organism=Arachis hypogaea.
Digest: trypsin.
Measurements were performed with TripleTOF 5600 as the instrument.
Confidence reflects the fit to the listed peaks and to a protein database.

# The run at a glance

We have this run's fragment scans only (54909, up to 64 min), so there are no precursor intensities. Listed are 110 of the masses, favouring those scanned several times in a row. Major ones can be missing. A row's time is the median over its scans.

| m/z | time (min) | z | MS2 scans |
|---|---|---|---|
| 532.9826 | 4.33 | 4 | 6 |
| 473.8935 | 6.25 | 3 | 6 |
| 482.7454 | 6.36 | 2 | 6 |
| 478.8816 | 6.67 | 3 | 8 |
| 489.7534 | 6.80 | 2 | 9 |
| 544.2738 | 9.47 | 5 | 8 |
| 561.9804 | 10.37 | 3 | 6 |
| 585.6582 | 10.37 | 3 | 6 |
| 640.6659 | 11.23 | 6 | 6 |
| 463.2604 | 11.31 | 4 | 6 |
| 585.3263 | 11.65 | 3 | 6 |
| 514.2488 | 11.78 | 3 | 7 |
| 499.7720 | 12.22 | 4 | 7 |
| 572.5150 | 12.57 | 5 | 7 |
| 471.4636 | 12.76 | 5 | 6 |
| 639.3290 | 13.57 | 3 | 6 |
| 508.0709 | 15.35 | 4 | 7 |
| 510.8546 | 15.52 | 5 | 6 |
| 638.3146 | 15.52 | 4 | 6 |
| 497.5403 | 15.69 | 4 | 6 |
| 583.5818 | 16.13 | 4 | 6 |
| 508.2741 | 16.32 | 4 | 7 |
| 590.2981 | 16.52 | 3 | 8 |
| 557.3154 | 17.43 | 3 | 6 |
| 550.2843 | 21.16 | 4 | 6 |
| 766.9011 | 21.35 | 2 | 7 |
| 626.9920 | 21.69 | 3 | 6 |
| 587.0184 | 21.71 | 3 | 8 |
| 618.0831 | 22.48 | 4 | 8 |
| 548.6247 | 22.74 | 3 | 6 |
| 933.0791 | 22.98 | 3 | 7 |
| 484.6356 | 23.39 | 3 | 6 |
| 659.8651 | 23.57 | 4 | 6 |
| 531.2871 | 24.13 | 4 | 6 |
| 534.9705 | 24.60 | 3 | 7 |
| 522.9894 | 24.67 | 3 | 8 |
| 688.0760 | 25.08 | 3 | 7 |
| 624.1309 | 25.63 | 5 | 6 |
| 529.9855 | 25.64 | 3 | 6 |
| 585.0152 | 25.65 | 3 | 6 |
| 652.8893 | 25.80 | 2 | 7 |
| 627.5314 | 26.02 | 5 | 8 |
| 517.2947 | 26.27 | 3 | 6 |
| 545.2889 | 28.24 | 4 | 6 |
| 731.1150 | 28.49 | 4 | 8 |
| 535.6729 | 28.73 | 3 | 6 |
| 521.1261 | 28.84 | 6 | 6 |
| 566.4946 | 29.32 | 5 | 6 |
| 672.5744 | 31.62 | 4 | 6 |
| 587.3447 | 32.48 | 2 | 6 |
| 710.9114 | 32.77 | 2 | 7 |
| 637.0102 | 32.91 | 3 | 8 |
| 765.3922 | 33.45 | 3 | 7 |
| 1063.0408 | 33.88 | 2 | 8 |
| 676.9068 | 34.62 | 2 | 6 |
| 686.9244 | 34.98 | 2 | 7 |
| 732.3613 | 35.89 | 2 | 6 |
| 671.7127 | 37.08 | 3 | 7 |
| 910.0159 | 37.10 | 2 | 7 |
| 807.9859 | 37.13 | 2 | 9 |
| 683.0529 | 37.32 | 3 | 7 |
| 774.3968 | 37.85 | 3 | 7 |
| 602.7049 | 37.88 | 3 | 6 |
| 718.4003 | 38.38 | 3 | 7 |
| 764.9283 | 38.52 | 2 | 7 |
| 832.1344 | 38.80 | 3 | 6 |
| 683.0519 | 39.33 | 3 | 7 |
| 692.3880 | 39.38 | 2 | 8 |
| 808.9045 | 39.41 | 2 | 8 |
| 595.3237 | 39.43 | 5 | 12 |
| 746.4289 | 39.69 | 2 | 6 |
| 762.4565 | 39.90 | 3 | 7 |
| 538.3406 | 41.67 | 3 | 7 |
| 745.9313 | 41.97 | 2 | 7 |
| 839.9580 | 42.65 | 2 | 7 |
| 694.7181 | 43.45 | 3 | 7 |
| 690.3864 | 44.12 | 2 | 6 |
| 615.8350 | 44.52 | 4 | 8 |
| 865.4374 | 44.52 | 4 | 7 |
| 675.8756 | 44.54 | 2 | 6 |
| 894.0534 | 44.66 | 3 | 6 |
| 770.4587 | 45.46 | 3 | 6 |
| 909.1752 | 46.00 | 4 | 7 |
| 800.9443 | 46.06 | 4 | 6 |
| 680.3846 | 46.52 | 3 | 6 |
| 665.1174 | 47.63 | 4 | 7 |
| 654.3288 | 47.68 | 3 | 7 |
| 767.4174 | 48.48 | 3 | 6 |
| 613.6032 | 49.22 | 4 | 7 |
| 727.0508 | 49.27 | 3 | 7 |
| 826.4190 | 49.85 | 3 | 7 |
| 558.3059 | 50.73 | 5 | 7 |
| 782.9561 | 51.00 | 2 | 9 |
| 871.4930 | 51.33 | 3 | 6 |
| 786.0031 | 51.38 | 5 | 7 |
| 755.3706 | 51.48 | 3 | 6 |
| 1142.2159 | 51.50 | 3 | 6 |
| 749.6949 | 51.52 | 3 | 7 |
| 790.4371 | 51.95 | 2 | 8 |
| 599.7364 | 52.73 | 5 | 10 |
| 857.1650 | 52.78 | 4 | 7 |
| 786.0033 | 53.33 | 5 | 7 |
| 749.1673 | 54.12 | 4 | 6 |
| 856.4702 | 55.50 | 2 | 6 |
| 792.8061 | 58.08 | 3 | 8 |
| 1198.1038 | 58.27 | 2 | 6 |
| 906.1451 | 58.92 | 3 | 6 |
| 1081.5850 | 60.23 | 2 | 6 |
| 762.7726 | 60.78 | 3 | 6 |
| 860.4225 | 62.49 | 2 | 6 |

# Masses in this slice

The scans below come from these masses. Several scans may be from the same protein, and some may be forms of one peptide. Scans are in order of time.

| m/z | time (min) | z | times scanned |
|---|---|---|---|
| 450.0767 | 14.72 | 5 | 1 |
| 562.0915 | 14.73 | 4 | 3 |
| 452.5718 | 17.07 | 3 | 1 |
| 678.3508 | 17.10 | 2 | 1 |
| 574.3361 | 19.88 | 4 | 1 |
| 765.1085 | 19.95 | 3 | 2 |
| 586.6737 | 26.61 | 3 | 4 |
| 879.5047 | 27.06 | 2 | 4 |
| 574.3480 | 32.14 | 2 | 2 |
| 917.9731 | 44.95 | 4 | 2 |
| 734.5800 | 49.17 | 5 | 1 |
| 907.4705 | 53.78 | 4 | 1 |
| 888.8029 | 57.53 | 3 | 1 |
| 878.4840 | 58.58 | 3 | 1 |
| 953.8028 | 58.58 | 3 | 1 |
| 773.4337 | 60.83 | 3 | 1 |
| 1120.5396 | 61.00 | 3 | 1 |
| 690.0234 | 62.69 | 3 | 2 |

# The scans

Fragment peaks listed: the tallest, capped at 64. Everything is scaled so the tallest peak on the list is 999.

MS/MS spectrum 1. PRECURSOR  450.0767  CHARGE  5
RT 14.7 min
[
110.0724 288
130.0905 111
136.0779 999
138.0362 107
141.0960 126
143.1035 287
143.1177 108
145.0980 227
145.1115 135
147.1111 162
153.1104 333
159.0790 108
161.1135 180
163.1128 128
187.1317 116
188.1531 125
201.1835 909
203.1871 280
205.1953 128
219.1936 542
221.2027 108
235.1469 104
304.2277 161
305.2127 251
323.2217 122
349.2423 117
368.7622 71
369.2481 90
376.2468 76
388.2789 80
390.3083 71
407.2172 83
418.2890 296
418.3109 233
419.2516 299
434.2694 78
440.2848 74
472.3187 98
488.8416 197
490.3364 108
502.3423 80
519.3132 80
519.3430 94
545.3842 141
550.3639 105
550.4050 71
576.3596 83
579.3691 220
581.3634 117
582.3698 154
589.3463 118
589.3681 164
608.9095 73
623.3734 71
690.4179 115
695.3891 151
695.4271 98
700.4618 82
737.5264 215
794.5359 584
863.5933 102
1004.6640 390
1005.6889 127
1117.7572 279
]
Best match: [iTRAQ8plex]-K[iTRAQ8plex]GPLIVYGTEGAK[iTRAQ8plex] picked at isotope +1, 95%
Protein: Large ribosomal subunit protein uL4 C-terminal domain-containing protein (Ahy_B06g082230, A0A444YN65)
Annotated peaks:
579.3691 → y3+
737.5264 → b1+
794.5359 → b2+
1004.6640 → b4+
1117.7572 → b5+
608.9095 → b6++
690.4179 → y4-H2O+
863.5933 → a3+
136.0779 → Imm-Y
305.2127 → intact tag

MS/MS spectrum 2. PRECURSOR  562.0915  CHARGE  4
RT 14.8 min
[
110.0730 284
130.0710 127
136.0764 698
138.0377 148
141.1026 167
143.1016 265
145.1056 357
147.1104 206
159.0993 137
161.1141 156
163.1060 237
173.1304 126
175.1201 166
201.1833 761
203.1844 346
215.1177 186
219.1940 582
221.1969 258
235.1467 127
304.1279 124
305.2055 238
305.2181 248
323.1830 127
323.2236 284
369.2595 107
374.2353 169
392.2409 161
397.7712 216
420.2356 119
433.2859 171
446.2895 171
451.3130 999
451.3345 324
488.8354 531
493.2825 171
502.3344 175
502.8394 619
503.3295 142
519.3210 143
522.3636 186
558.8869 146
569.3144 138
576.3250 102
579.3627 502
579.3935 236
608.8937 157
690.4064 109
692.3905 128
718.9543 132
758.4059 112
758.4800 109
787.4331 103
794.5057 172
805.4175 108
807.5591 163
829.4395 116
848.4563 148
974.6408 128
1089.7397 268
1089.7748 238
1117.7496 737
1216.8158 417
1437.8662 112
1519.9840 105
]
Best match: [iTRAQ8plex]-K[iTRAQ8plex]GPLIVYGTEGAK[iTRAQ8plex], 99%
Protein: Large ribosomal subunit protein uL4 C-terminal domain-containing protein (Ahy_B06g082230, A0A444YN65)
Annotated peaks:
451.3130 → y1+
522.3636 → y2+
579.3627 → y3+
369.2595 → b1++
397.7712 → b2++
446.2895 → b3++
502.8394 → b4++
1117.7496 → b5+
1216.8158 → b6+
718.9543 → b8++
690.4064 → y4-H2O+
136.0764 → Imm-Y

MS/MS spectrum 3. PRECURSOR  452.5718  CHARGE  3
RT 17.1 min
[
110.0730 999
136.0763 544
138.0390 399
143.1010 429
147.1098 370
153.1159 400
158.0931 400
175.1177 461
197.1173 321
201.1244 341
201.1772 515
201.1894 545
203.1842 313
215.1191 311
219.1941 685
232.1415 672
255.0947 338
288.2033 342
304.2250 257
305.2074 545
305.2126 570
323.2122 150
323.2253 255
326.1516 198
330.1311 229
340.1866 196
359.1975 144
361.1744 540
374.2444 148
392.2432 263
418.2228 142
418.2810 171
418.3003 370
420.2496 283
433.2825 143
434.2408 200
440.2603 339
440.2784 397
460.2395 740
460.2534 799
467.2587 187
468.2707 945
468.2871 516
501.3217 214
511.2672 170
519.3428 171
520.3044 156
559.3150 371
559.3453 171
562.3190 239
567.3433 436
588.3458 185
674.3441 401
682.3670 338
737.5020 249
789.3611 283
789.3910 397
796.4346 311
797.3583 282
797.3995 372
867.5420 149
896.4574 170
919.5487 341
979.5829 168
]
Best match: [iTRAQ8plex]-YVDDVVEGR, 99%
Protein: Eukaryotic translation initiation factor 3 subunit F (Ahy_A10g049714, A0A444X2Q0)
Annotated peaks:
175.1177 → y1+
232.1415 → y2+
361.1744 → y3+
460.2534 → y4+
559.3150 → y5+
674.3441 → y6+
789.3611 → y7+
468.2707 → b1+
567.3433 → b2+
682.3670 → b3+
797.3995 → b4+
896.4574 → b5+
158.0931 → y1-NH3+
440.2784 → a1+
136.0763 → Imm-Y
305.2126 → intact tag

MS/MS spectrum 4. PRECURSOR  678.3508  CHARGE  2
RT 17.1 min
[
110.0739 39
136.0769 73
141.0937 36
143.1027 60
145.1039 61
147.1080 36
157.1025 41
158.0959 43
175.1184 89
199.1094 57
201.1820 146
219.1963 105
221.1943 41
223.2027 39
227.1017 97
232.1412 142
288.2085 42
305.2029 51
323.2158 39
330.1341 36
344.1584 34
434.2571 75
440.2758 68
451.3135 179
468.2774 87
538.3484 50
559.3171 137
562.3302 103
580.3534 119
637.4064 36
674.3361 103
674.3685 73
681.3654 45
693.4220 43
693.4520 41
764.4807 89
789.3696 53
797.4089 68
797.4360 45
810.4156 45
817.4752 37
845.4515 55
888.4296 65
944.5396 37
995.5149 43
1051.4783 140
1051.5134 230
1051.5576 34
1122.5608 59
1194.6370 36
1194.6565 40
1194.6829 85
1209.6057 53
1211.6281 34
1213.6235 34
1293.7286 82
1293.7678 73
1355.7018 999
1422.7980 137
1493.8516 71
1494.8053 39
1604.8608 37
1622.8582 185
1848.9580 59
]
Same neutral mass as scan 3, at another charge and at about the same time. Recurring here: that scan's b1+, b4+, y1+, y2+, y5+, y6+ and y7+.
Best match: [iTRAQ8plex]-YVDDVVEGR, 99%
Protein: Eukaryotic translation initiation factor 3 subunit F (Ahy_A10g049714, A0A444X2Q0)
Annotated peaks:
175.1184 → y1+
232.1412 → y2+
559.3171 → y5+
674.3361 → y6+
789.3696 → y7+
888.4296 → y8+
468.2774 → b1+
797.4089 → b4+
344.1584 → y3-NH3+
440.2758 → a1+
1355.7018 → prec+
136.0769 → Imm-Y

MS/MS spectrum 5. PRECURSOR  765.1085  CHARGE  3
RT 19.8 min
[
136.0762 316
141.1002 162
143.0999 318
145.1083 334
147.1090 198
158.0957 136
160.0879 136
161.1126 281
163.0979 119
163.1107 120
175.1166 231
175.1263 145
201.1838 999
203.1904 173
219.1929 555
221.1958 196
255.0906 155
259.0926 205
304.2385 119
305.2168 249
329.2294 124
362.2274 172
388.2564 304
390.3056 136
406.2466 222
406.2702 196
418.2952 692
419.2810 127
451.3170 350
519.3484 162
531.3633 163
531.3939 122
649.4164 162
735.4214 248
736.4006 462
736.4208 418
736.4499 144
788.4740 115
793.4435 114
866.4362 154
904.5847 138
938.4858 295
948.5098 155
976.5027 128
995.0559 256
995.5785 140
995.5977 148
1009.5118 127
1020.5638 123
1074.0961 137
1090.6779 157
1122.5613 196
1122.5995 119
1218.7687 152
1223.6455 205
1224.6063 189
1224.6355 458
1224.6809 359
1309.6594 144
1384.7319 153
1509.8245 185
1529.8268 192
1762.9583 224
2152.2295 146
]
Best match: [iTRAQ8plex]-IINSDEVQSVVRPTK[iTRAQ8plex], 90%
Protein: a variant or close relative of Large ribosomal subunit protein uL4 C-terminal domain-containing protein (Ahy_B06g082230, A0A444YN65)
Annotated peaks:
451.3170 → y1+
649.4164 → y3+
904.5847 → y5+
1090.6779 → y7+
1762.9583 → y13+
418.2952 → b1+

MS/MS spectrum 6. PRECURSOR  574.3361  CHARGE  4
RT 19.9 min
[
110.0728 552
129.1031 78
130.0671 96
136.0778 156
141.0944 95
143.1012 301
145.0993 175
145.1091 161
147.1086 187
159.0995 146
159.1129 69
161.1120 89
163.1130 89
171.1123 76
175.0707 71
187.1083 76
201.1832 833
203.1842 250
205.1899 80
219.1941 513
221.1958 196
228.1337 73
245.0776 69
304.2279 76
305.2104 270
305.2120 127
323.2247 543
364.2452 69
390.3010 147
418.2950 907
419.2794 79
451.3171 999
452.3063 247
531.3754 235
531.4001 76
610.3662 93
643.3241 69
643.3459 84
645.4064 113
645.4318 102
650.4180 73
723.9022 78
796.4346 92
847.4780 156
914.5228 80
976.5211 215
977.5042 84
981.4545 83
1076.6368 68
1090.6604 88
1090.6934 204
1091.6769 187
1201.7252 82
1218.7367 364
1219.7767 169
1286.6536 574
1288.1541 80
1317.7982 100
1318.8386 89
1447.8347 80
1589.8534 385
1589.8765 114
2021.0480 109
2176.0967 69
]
Best match: [iTRAQ8plex]-IINSDEVQSVVRPTK[iTRAQ8plex] picked at isotope +1, 95%
Protein: a variant or close relative of Large ribosomal subunit protein uL4 C-terminal domain-containing protein (Ahy_B06g082230, A0A444YN65)
Annotated peaks:
451.3171 → y1+
1090.6934 → y7+
1218.7367 → y8+
1317.7982 → y9+
418.2950 → b1+
531.3754 → b2+
645.4318 → b3+
847.4780 → b5+
976.5211 → b6+
1201.7252 → y8-NH3+
650.4180 → y9-H2O++
390.3010 → a1+
305.2120 → intact tag

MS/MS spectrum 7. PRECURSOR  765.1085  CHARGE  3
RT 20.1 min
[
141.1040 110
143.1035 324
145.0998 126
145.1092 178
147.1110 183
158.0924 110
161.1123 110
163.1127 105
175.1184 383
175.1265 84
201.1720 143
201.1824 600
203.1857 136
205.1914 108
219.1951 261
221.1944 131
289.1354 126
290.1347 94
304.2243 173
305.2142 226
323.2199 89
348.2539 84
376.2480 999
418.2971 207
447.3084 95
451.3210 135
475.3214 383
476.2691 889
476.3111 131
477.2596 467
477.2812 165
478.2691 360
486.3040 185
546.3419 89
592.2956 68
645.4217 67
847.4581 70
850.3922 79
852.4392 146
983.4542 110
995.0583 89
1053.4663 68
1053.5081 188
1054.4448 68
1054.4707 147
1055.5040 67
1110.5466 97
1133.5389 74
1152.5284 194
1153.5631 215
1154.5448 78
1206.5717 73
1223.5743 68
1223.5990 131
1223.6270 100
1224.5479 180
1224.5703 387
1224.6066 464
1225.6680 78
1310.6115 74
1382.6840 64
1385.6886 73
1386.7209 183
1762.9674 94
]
The same precursor as scan 5 and at about the same time. Shared peaks include scan 5's b1+, y1+ and y13+.
Best match: [iTRAQ8plex]-IINSDEVQSVVRPTK[iTRAQ8plex], 90%
Protein: a variant or close relative of Large ribosomal subunit protein uL4 C-terminal domain-containing protein (Ahy_B06g082230, A0A444YN65)
Annotated peaks:
451.3210 → y1+
1762.9674 → y13+
418.2971 → b1+
645.4217 → b3+
305.2142 → intact tag

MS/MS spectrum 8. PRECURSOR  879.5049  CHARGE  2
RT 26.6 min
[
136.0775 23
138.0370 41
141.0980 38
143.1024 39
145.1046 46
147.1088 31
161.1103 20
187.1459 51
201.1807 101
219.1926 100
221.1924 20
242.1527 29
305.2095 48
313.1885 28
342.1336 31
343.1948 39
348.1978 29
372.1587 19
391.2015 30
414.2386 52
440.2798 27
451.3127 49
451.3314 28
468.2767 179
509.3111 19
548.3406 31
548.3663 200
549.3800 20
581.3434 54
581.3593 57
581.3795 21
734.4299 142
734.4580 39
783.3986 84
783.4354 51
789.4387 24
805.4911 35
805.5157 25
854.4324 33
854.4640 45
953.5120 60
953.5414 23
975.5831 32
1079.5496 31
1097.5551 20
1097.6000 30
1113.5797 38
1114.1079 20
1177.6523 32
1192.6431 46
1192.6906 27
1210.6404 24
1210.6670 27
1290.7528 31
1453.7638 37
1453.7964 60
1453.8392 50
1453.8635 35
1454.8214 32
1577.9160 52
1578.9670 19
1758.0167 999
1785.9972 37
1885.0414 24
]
Best match: [iTRAQ8plex]-YISDAVGSLPK[iTRAQ8plex], 99%
Protein: Eukaryotic translation initiation factor 3 subunit F (Ahy_A10g049714, A0A444X2Q0)
Annotated peaks:
451.3127 → y1+
548.3663 → y2+
805.5157 → y5+
1177.6523 → y9+
1290.7528 → y10+
468.2767 → b1+
581.3593 → b2+
854.4640 → b5+
953.5120 → b6+
1210.6670 → b9+
1079.5496 → b8-H2O+
1192.6431 → b9-H2O+
440.2798 → a1+
1758.0167 → prec+
136.0775 → Imm-Y
305.2095 → intact tag

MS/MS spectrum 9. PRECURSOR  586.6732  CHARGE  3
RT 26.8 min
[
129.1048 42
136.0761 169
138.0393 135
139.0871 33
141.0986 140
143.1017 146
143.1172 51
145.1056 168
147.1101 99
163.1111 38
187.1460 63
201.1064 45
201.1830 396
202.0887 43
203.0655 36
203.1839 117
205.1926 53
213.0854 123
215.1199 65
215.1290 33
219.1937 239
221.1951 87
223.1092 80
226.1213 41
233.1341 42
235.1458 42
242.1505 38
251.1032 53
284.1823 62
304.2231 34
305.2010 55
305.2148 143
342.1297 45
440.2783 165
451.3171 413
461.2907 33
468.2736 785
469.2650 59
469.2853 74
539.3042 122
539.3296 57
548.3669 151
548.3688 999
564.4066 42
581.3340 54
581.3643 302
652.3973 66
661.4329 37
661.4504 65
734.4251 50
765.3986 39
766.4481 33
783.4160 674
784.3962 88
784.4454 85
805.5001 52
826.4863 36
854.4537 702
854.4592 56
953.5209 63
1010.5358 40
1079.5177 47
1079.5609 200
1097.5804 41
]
The same neutral mass as scan 8, in a different charge state and at about the same time. The peaks in common include that scan's b1+, b2+, b5+, b6+, y1+, y2+ and y5+.
Best match: [iTRAQ8plex]-YISDAVGSLPK[iTRAQ8plex], 99%
Protein: Eukaryotic translation initiation factor 3 subunit F (Ahy_A10g049714, A0A444X2Q0)
Annotated peaks:
451.3171 → y1+
548.3688 → y2+
661.4504 → y3+
805.5001 → y5+
468.2736 → b1+
581.3643 → b2+
783.4160 → b4+
854.4537 → b5+
953.5209 → b6+
1010.5358 → b7+
1097.5804 → b8+
765.3986 → b4-H2O+
1079.5609 → b8-H2O+
440.2783 → a1+
203.0655 → internal SD
136.0761 → Imm-Y

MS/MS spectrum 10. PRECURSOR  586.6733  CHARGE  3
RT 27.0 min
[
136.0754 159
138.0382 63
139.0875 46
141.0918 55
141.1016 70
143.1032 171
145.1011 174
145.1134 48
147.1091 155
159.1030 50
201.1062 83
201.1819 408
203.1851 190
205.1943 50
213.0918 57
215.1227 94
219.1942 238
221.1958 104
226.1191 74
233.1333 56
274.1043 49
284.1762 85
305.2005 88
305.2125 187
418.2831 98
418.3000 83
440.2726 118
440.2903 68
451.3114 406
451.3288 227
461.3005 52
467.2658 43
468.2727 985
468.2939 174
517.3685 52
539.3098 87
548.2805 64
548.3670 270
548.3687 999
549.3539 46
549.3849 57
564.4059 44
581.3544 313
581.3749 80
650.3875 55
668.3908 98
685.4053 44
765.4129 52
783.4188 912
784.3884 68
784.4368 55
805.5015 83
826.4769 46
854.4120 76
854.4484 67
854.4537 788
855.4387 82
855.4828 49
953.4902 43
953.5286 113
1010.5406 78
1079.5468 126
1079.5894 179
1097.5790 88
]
The same precursor as scan 9 and at about the same time. The peaks in common include that scan's b4+, b5+, b6+, b7+, b8+, y1+, y2+ and y5+.
Best match: [iTRAQ8plex]-YISDAVGSLPK[iTRAQ8plex], 99%
Protein: Eukaryotic translation initiation factor 3 subunit F (Ahy_A10g049714, A0A444X2Q0)
Annotated peaks:
451.3114 → y1+
548.3687 → y2+
805.5015 → y5+
468.2727 → b1+
581.3544 → b2+
668.3908 → b3+
783.4188 → b4+
854.4537 → b5+
953.5286 → b6+
1010.5406 → b7+
1097.5790 → b8+
650.3875 → b3-H2O+
765.4129 → b4-H2O+
1079.5468 → b8-H2O+
440.2726 → a1+
274.1043 → internal SDA
136.0754 → Imm-Y
305.2125 → intact tag

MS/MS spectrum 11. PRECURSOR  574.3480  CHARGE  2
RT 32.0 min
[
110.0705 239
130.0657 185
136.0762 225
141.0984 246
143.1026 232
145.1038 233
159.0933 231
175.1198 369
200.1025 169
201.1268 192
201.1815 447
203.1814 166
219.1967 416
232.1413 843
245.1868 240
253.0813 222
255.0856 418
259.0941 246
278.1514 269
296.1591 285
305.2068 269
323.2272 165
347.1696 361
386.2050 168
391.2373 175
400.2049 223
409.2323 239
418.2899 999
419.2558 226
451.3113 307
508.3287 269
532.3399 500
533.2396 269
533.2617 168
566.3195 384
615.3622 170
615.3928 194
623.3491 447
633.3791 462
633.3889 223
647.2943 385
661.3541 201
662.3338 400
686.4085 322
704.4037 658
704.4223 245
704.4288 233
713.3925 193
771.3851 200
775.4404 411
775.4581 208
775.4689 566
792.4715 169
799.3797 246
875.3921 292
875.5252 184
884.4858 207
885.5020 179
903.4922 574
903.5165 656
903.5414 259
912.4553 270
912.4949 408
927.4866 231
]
Best match: [iTRAQ8plex]-LNTAAQIL, 98%
Protein: Eukaryotic translation initiation factor 3 subunit F (Ahy_A10g049714, A0A444X2Q0)
Annotated peaks:
245.1868 → y2+
418.2899 → b1+
532.3399 → b2+
633.3889 → b3+
704.4223 → b4+
775.4581 → b5+
903.5165 → b6+
713.3925 → y7-NH3+
686.4085 → b4-H2O+
885.5020 → b6-H2O+
875.5252 → a6+

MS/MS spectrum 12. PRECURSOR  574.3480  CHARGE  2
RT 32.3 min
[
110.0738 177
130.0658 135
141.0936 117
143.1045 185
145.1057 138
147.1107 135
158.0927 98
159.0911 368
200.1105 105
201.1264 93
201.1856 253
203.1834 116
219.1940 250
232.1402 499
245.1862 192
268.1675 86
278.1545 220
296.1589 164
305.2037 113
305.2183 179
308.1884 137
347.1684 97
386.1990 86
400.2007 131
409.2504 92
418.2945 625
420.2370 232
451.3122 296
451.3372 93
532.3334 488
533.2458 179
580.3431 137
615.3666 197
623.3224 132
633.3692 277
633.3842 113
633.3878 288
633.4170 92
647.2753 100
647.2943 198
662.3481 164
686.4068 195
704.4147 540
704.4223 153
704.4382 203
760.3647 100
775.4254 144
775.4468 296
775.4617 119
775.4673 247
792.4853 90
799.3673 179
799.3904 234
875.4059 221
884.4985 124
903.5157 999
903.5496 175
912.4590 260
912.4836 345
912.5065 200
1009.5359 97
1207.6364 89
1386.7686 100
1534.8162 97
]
The same precursor as scan 11 and at about the same time. Recurring here: scan 11's b1+, b2+, b3+, b4+, b5+, b6+ and y2+.
Best match: [iTRAQ8plex]-LNTAAQIL, 99%
Protein: Eukaryotic translation initiation factor 3 subunit F (Ahy_A10g049714, A0A444X2Q0)
Annotated peaks:
245.1862 → y2+
418.2945 → b1+
532.3334 → b2+
633.3878 → b3+
704.4223 → b4+
775.4617 → b5+
903.5157 → b6+
615.3666 → b3-H2O+
686.4068 → b4-H2O+

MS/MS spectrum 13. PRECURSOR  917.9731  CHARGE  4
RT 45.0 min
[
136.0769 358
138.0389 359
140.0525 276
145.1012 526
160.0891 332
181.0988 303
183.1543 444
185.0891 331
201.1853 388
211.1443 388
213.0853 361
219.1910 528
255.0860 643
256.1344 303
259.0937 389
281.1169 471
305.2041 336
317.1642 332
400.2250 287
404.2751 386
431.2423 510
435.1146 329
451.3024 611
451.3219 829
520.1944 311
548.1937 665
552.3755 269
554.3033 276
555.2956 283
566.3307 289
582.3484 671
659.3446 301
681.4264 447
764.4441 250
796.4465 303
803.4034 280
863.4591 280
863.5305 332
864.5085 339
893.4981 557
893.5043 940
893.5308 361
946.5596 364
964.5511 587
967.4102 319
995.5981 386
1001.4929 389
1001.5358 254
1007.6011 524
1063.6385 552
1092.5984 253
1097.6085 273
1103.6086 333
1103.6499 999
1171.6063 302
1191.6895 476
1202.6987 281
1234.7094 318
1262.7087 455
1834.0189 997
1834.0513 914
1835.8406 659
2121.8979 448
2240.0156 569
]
Best match: [Acetyl]-AAAAARPIVTVQALEGDM[Oxidation]ATDSAPTVPLPDVMK[iTRAQ8plex], 90%
Protein: a variant or close relative of Large ribosomal subunit protein uL4 C-terminal domain-containing protein (Ahy_B06g082230, A0A444YN65)
Annotated peaks:
451.3219 → y1+
582.3484 → y2+
681.4264 → y3+
796.4465 → y4+
893.5043 → y5+
1103.6499 → y7+
1202.6987 → y8+
185.0891 → b2+
554.3033 → b6+
764.4441 → b8+
964.5511 → b10+
1063.6385 → b11+
1191.6895 → b12+
1262.7087 → b13+
946.5596 → b10-H2O+

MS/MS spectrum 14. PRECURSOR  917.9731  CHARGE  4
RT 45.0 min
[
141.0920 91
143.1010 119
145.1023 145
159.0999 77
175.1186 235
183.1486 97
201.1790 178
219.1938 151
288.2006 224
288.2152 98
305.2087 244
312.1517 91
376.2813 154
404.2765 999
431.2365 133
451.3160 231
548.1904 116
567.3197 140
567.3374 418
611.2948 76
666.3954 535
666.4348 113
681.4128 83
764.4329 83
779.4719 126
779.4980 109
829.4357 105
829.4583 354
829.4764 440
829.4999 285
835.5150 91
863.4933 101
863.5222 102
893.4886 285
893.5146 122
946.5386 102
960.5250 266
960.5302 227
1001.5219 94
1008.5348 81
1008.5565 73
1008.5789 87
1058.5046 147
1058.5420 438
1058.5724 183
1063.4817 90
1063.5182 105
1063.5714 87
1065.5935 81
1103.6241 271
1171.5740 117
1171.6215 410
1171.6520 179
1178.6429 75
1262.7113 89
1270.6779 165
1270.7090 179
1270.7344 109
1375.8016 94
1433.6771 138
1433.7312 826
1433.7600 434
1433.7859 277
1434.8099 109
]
The same precursor as scan 13 and at about the same time. Recurring here: scan 13's b8+, b13+, y1+ and y5+.
Best match: [Acetyl]-AAAAARPIVTVQALEGDM[Oxidation]ATDSAPTVPLPDVMK[iTRAQ8plex], 60%
Protein: a variant or close relative of Large ribosomal subunit protein uL4 C-terminal domain-containing protein (Ahy_B06g082230, A0A444YN65), if the peptide is right
Annotated peaks:
451.3160 → y1+
893.5146 → y5+
1103.6241 → y7+
764.4329 → b8+
863.5222 → b9+
1262.7113 → b13+
1375.8016 → b14+
946.5386 → b10-H2O+
835.5150 → a9+
305.2087 → intact tag

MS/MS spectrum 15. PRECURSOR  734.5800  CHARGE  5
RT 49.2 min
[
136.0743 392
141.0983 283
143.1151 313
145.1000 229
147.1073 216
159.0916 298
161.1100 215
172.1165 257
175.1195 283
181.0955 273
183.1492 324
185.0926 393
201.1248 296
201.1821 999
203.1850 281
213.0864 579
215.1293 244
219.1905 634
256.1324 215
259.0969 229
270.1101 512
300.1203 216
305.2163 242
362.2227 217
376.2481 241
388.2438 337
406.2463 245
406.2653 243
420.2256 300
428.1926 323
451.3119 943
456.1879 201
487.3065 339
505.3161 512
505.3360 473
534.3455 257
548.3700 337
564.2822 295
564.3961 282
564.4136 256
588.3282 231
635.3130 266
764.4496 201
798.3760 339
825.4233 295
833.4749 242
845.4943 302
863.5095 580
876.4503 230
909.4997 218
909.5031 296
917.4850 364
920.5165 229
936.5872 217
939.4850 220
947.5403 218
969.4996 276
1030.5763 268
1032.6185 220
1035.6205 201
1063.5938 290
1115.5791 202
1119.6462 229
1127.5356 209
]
Same neutral mass as scan 13, in a different charge state, but 4 min later. A modification may sit on another residue here, which would move the fragments between the two sites. The peaks in common include scan 13's b2+, b8+ and y1+.
Best match: [Acetyl]-AAAAARPIVTVQALEGDMATDSAPTVPLPDVM[Oxidation]K[iTRAQ8plex], 60%
Protein: a variant or close relative of Large ribosomal subunit protein uL4 C-terminal domain-containing protein (Ahy_B06g082230, A0A444YN65), if the peptide is right
Annotated peaks:
451.3119 → y1+
909.5031 → y5+
1119.6462 → y7+
185.0926 → b2+
256.1324 → b3+
764.4496 → b8+
863.5095 → b9+
845.4943 → b9-H2O+
947.5403 → b10-NH3+
305.2163 → intact tag

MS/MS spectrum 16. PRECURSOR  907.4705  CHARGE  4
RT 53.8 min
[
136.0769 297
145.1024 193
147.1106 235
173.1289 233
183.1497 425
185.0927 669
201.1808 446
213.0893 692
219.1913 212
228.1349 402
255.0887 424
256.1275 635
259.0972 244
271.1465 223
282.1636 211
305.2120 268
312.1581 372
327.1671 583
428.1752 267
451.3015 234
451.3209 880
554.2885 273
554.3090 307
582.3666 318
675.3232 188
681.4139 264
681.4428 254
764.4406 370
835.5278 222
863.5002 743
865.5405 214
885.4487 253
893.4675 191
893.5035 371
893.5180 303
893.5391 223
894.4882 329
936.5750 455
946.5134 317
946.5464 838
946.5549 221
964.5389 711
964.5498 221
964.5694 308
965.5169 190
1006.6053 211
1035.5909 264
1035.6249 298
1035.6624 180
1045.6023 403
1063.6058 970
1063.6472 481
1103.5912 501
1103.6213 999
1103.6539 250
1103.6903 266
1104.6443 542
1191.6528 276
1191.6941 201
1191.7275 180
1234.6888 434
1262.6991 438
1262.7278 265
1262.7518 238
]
Best match: [Acetyl]-AAAAARPIVTVQALEGDMATDSAATVPLPDVMK[iTRAQ8plex], 99%
Protein: Large ribosomal subunit protein uL4 C-terminal domain-containing protein (Ahy_B06g082230, A0A444YN65)
Annotated peaks:
451.3209 → y1+
582.3666 → y2+
681.4139 → y3+
893.5035 → y5+
1006.6053 → y6+
1103.6539 → y7+
185.0927 → b2+
256.1275 → b3+
327.1671 → b4+
554.3090 → b6+
764.4406 → b8+
863.5002 → b9+
964.5498 → b10+
1063.6058 → b11+
1191.6941 → b12+
1262.7278 → b13+
946.5464 → b10-H2O+
1045.6023 → b11-H2O+
228.1349 → a3+
312.1581 → internal PDV
305.2120 → intact tag

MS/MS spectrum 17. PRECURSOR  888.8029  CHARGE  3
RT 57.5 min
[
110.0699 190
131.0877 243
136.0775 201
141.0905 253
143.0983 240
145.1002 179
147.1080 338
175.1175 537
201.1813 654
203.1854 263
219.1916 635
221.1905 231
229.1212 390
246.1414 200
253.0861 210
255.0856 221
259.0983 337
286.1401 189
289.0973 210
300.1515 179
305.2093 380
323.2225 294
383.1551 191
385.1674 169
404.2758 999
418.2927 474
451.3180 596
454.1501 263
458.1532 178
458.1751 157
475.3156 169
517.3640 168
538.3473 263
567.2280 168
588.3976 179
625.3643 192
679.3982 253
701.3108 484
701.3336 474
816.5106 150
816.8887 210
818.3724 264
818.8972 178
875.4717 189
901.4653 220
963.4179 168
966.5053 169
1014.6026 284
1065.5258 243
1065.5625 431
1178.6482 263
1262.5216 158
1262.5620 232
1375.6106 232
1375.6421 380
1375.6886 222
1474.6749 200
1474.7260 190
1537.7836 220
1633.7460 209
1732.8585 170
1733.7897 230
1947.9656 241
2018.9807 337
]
Best match: [iTRAQ8plex]-IGPFSC[Carbamidomethyl]VIC[Carbamidomethyl]QALLFESSK[iTRAQ8plex], 90%
Protein: RING-type domain-containing protein (Ahy_A10g047055, A0A445B1E6)
Annotated peaks:
451.3180 → y1+
538.3473 → y2+
418.2927 → b1+
475.3156 → b2+
966.5053 → b6+
1065.5625 → b7+
1178.6482 → b8+
1537.7836 → b11+
305.2093 → intact tag

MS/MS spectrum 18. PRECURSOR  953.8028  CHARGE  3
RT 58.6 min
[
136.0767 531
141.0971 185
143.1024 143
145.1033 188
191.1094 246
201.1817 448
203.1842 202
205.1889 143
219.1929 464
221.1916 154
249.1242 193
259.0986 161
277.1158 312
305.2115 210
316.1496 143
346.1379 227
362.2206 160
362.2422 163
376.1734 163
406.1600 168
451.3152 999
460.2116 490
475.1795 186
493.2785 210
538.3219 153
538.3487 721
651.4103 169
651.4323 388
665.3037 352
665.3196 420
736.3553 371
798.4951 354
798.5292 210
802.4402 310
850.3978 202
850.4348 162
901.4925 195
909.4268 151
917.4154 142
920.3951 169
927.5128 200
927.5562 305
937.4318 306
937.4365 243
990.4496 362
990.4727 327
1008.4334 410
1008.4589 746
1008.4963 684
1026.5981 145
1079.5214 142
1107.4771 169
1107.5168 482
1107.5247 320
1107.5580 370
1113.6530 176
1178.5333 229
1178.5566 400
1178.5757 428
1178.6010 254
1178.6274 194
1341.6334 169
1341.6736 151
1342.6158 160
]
Best match: [iTRAQ8plex]-GMGDANSAVAYFEESVEFLSK[iTRAQ8plex], 99%
Protein: RING-type domain-containing protein (Ahy_A10g047055, A0A445B1E6)
Annotated peaks:
451.3152 → y1+
538.3487 → y2+
651.4323 → y3+
798.4951 → y4+
927.5562 → y5+
1026.5981 → y6+
1113.6530 → y7+
493.2785 → b2+
665.3196 → b4+
736.3553 → b5+
850.3978 → b6+
937.4365 → b7+
1008.4589 → b8+
1107.5247 → b9+
1178.5757 → b10+
1341.6334 → b11+
920.3951 → b7-NH3+
990.4727 → b8-H2O+
316.1496 → internal ESV
406.1600 → internal FEE
136.0767 → Imm-Y
305.2115 → intact tag

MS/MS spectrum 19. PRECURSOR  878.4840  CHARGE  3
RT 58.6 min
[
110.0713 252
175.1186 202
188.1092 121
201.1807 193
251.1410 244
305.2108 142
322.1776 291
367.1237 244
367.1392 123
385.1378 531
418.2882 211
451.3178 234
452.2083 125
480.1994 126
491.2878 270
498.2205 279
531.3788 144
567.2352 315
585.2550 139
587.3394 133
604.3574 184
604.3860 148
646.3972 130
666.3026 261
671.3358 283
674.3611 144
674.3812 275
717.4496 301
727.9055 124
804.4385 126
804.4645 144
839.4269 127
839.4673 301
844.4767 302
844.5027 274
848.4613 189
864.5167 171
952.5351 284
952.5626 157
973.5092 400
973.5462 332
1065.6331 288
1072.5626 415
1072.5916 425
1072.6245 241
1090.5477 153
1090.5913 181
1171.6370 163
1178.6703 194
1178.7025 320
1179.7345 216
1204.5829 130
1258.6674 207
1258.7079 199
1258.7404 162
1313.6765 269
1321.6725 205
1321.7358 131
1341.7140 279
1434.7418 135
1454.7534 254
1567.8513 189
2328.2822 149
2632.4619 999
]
Best match: [iTRAQ8plex]-LIN[Deamidated]DSLQDHLLLLYLSSITR picked at isotope +1, 50%; else [iTRAQ8plex]-LIN[Deamidated]DSLQ[Deamidated]DHLLLLYLSSITR, 40%
The 1 Da shift has two readings: isotope or deamidation.
Protein: Eukaryotic translation initiation factor 3 subunit F (Ahy_A10g049714, A0A444X2Q0)
Annotated peaks, taking the likeliest candidate:
175.1186 → y1+
839.4673 → y7+
952.5351 → y8+
1065.6331 → y9+
1178.7025 → y10+
418.2882 → b1+
531.3788 → b2+
646.3972 → b3+
848.4613 → b5+
1341.7140 → b9+
671.3358 → b9++
1454.7534 → b10+
727.9055 → b10++
1567.8513 → b11+
1072.5916 → b7-NH3+
2632.4619 → prec+
110.0713 → Imm-H
305.2108 → intact tag

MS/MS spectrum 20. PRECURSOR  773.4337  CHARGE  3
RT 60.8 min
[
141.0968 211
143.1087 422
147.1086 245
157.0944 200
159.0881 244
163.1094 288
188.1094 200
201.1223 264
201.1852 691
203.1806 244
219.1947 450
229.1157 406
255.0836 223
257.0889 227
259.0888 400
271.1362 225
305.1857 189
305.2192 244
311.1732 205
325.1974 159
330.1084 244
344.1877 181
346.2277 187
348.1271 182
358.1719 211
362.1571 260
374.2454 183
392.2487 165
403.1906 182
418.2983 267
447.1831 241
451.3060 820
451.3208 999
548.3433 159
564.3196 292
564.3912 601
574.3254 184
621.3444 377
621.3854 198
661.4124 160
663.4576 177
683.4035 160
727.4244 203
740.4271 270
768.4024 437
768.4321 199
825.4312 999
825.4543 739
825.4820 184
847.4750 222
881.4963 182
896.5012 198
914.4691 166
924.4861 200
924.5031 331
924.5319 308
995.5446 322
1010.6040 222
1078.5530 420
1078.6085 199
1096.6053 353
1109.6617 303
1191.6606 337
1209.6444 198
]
Best match: [iTRAQ8plex]-SASVVEGFQVHTHAIK[iTRAQ8plex], 55%
Protein: DYW domain-containing protein (Ahy_B03g067161, A0A445A5Y0), if the peptide is right
Annotated peaks:
451.3208 → y1+
564.3912 → y2+
1010.6040 → y6+
1109.6617 → y7+
392.2487 → b1+
1209.6444 → b9+

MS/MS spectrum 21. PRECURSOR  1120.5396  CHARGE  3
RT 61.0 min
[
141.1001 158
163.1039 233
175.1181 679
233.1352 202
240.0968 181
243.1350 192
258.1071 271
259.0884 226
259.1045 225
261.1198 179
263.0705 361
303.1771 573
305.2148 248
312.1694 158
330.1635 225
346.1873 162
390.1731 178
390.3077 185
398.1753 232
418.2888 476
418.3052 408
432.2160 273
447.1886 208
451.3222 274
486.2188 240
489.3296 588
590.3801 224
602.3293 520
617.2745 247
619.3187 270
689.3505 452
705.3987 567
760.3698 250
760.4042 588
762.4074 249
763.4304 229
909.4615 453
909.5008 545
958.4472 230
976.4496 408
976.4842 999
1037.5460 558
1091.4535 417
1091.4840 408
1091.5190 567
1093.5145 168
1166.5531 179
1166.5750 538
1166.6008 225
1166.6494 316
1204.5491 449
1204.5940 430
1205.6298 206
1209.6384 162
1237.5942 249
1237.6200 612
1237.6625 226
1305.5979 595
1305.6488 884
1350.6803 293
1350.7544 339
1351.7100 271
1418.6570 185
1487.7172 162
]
Best match: [iTRAQ8plex]-LATDGFQEAIDM[Oxidation]LESLTLDSEASGLEQR, 99%
Protein: RING-type domain-containing protein (Ahy_A10g047055, A0A445B1E6)
Annotated peaks:
175.1181 → y1+
303.1771 → y2+
432.2160 → y3+
602.3293 → y5+
689.3505 → y6+
760.4042 → y7+
976.4842 → y9+
1091.4840 → y10+
1204.5940 → y11+
1305.6488 → y12+
418.2888 → b1+
489.3296 → b2+
590.3801 → b3+
705.3987 → b4+
909.5008 → b6+
1037.5460 → b7+
1166.6008 → b8+
1237.6200 → b9+
958.4472 → y9-H2O+
1487.7172 → y14-H2O+
390.3077 → a1+
1209.6384 → a9+
240.0968 → internal QE-H2O
243.1350 → internal LE
258.1071 → internal QE
263.0705 → internal DM[Oxidation]
330.1635 → internal LES
447.1886 → internal AIDM[Oxidation]

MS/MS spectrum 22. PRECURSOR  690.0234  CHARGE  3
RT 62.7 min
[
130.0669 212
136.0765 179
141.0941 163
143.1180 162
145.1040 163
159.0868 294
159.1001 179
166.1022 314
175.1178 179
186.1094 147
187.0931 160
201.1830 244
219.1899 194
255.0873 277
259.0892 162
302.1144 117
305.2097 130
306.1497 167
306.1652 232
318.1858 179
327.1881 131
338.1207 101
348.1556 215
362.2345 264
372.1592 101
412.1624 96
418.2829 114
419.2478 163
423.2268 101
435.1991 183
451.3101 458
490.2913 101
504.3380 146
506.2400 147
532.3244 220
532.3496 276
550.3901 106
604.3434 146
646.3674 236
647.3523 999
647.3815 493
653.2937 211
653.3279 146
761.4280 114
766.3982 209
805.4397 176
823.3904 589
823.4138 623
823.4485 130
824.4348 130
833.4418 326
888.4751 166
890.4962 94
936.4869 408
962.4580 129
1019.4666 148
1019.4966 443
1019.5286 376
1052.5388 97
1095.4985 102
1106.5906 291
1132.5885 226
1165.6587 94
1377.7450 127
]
Best match: [iTRAQ8plex]-GGLDWEGLLGLFAEMR, 99%
Protein: Smr domain-containing protein (Ahy_B01g057105, A0A445B0D7)
Annotated peaks:
175.1178 → y1+
306.1652 → y2+
435.1991 → y3+
506.2400 → y4+
766.3982 → y6+
823.4138 → y7+
936.4869 → y8+
1106.5906 → y10+
362.2345 → b1+
419.2478 → b2+
532.3496 → b3+
833.4418 → b5+
1019.4966 → b7+
1132.5885 → b8+
504.3380 → a3+
348.1556 → internal FAE
305.2097 → intact tag

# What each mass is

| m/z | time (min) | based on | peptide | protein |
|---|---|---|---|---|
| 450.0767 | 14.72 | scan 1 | [iTRAQ8plex]-K[iTRAQ8plex]GPLIVYGTEGAK[iTRAQ8plex] picked at isotope +1 | Large ribosomal subunit protein uL4 C-terminal domain-containing protein (A0A444YN65) |
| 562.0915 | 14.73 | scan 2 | [iTRAQ8plex]-K[iTRAQ8plex]GPLIVYGTEGAK[iTRAQ8plex] | Large ribosomal subunit protein uL4 C-terminal domain-containing protein (A0A444YN65) |
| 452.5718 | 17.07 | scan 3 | [iTRAQ8plex]-YVDDVVEGR | Eukaryotic translation initiation factor 3 subunit F (A0A444X2Q0) |
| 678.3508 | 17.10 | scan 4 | [iTRAQ8plex]-YVDDVVEGR | Eukaryotic translation initiation factor 3 subunit F (A0A444X2Q0) |
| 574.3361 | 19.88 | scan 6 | [iTRAQ8plex]-IINSDEVQSVVRPTK[iTRAQ8plex] picked at isotope +1 | a variant or close relative of Large ribosomal subunit protein uL4 C-terminal domain-containing protein (A0A444YN65) |
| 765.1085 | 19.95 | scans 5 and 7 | [iTRAQ8plex]-IINSDEVQSVVRPTK[iTRAQ8plex] | a variant or close relative of Large ribosomal subunit protein uL4 C-terminal domain-containing protein (A0A444YN65) |
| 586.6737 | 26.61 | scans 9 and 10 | [iTRAQ8plex]-YISDAVGSLPK[iTRAQ8plex] | Eukaryotic translation initiation factor 3 subunit F (A0A444X2Q0) |
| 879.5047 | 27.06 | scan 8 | [iTRAQ8plex]-YISDAVGSLPK[iTRAQ8plex] | Eukaryotic translation initiation factor 3 subunit F (A0A444X2Q0) |
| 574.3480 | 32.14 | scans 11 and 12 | [iTRAQ8plex]-LNTAAQIL | Eukaryotic translation initiation factor 3 subunit F (A0A444X2Q0) |
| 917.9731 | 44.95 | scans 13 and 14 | [Acetyl]-AAAAARPIVTVQALEGDM[Oxidation]ATDSAPTVPLPDVMK[iTRAQ8plex] | a variant or close relative of Large ribosomal subunit protein uL4 C-terminal domain-containing protein (A0A444YN65) |
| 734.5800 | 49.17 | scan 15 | [Acetyl]-AAAAARPIVTVQALEGDMATDSAPTVPLPDVM[Oxidation]K[iTRAQ8plex] (uncertain) | a variant or close relative of Large ribosomal subunit protein uL4 C-terminal domain-containing protein (A0A444YN65), if the peptide is right |
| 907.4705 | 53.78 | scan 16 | [Acetyl]-AAAAARPIVTVQALEGDMATDSAATVPLPDVMK[iTRAQ8plex] | Large ribosomal subunit protein uL4 C-terminal domain-containing protein (A0A444YN65) |
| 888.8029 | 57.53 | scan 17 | [iTRAQ8plex]-IGPFSC[Carbamidomethyl]VIC[Carbamidomethyl]QALLFESSK[iTRAQ8plex] | RING-type domain-containing protein (A0A445B1E6) |
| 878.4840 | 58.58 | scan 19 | [iTRAQ8plex]-LIN[Deamidated]DSLQDHLLLLYLSSITR picked at isotope +1 (uncertain) | Eukaryotic translation initiation factor 3 subunit F (A0A444X2Q0) |
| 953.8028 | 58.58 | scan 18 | [iTRAQ8plex]-GMGDANSAVAYFEESVEFLSK[iTRAQ8plex] | RING-type domain-containing protein (A0A445B1E6) |
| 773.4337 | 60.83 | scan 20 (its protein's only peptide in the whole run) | [iTRAQ8plex]-SASVVEGFQVHTHAIK[iTRAQ8plex] (uncertain) | DYW domain-containing protein (A0A445A5Y0), if the peptide is right (rests on one peptide) |
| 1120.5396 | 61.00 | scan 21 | [iTRAQ8plex]-LATDGFQEAIDM[Oxidation]LESLTLDSEASGLEQR | RING-type domain-containing protein (A0A445B1E6) |
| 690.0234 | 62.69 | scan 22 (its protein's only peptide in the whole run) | [iTRAQ8plex]-GGLDWEGLLGLFAEMR | Smr domain-containing protein (A0A445B0D7) (rests on one peptide) |

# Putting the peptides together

- Scans 1, 2, 5, 6, 7, 13 and 16: 4 peptides of Large ribosomal subunit protein uL4 C-terminal domain-containing protein (Ahy_B06g082230, A0A444YN65) or of its close relatives. Scans 14 and 15 may belong here too.
- Scans 3, 4, 8, 9, 10, 11, 12 and 19: 4 peptides of Eukaryotic translation initiation factor 3 subunit F (Ahy_A10g049714, A0A444X2Q0). These scans cover residues 216-224, 234-244, 253-272 and 281-288 of its 288 residues.
- Scans 17, 18 and 21: 3 peptides of RING-type domain-containing protein (Ahy_A10g047055, A0A445B1E6). These scans cover residues 64-81, 218-238 and 317-344 of its 371 residues.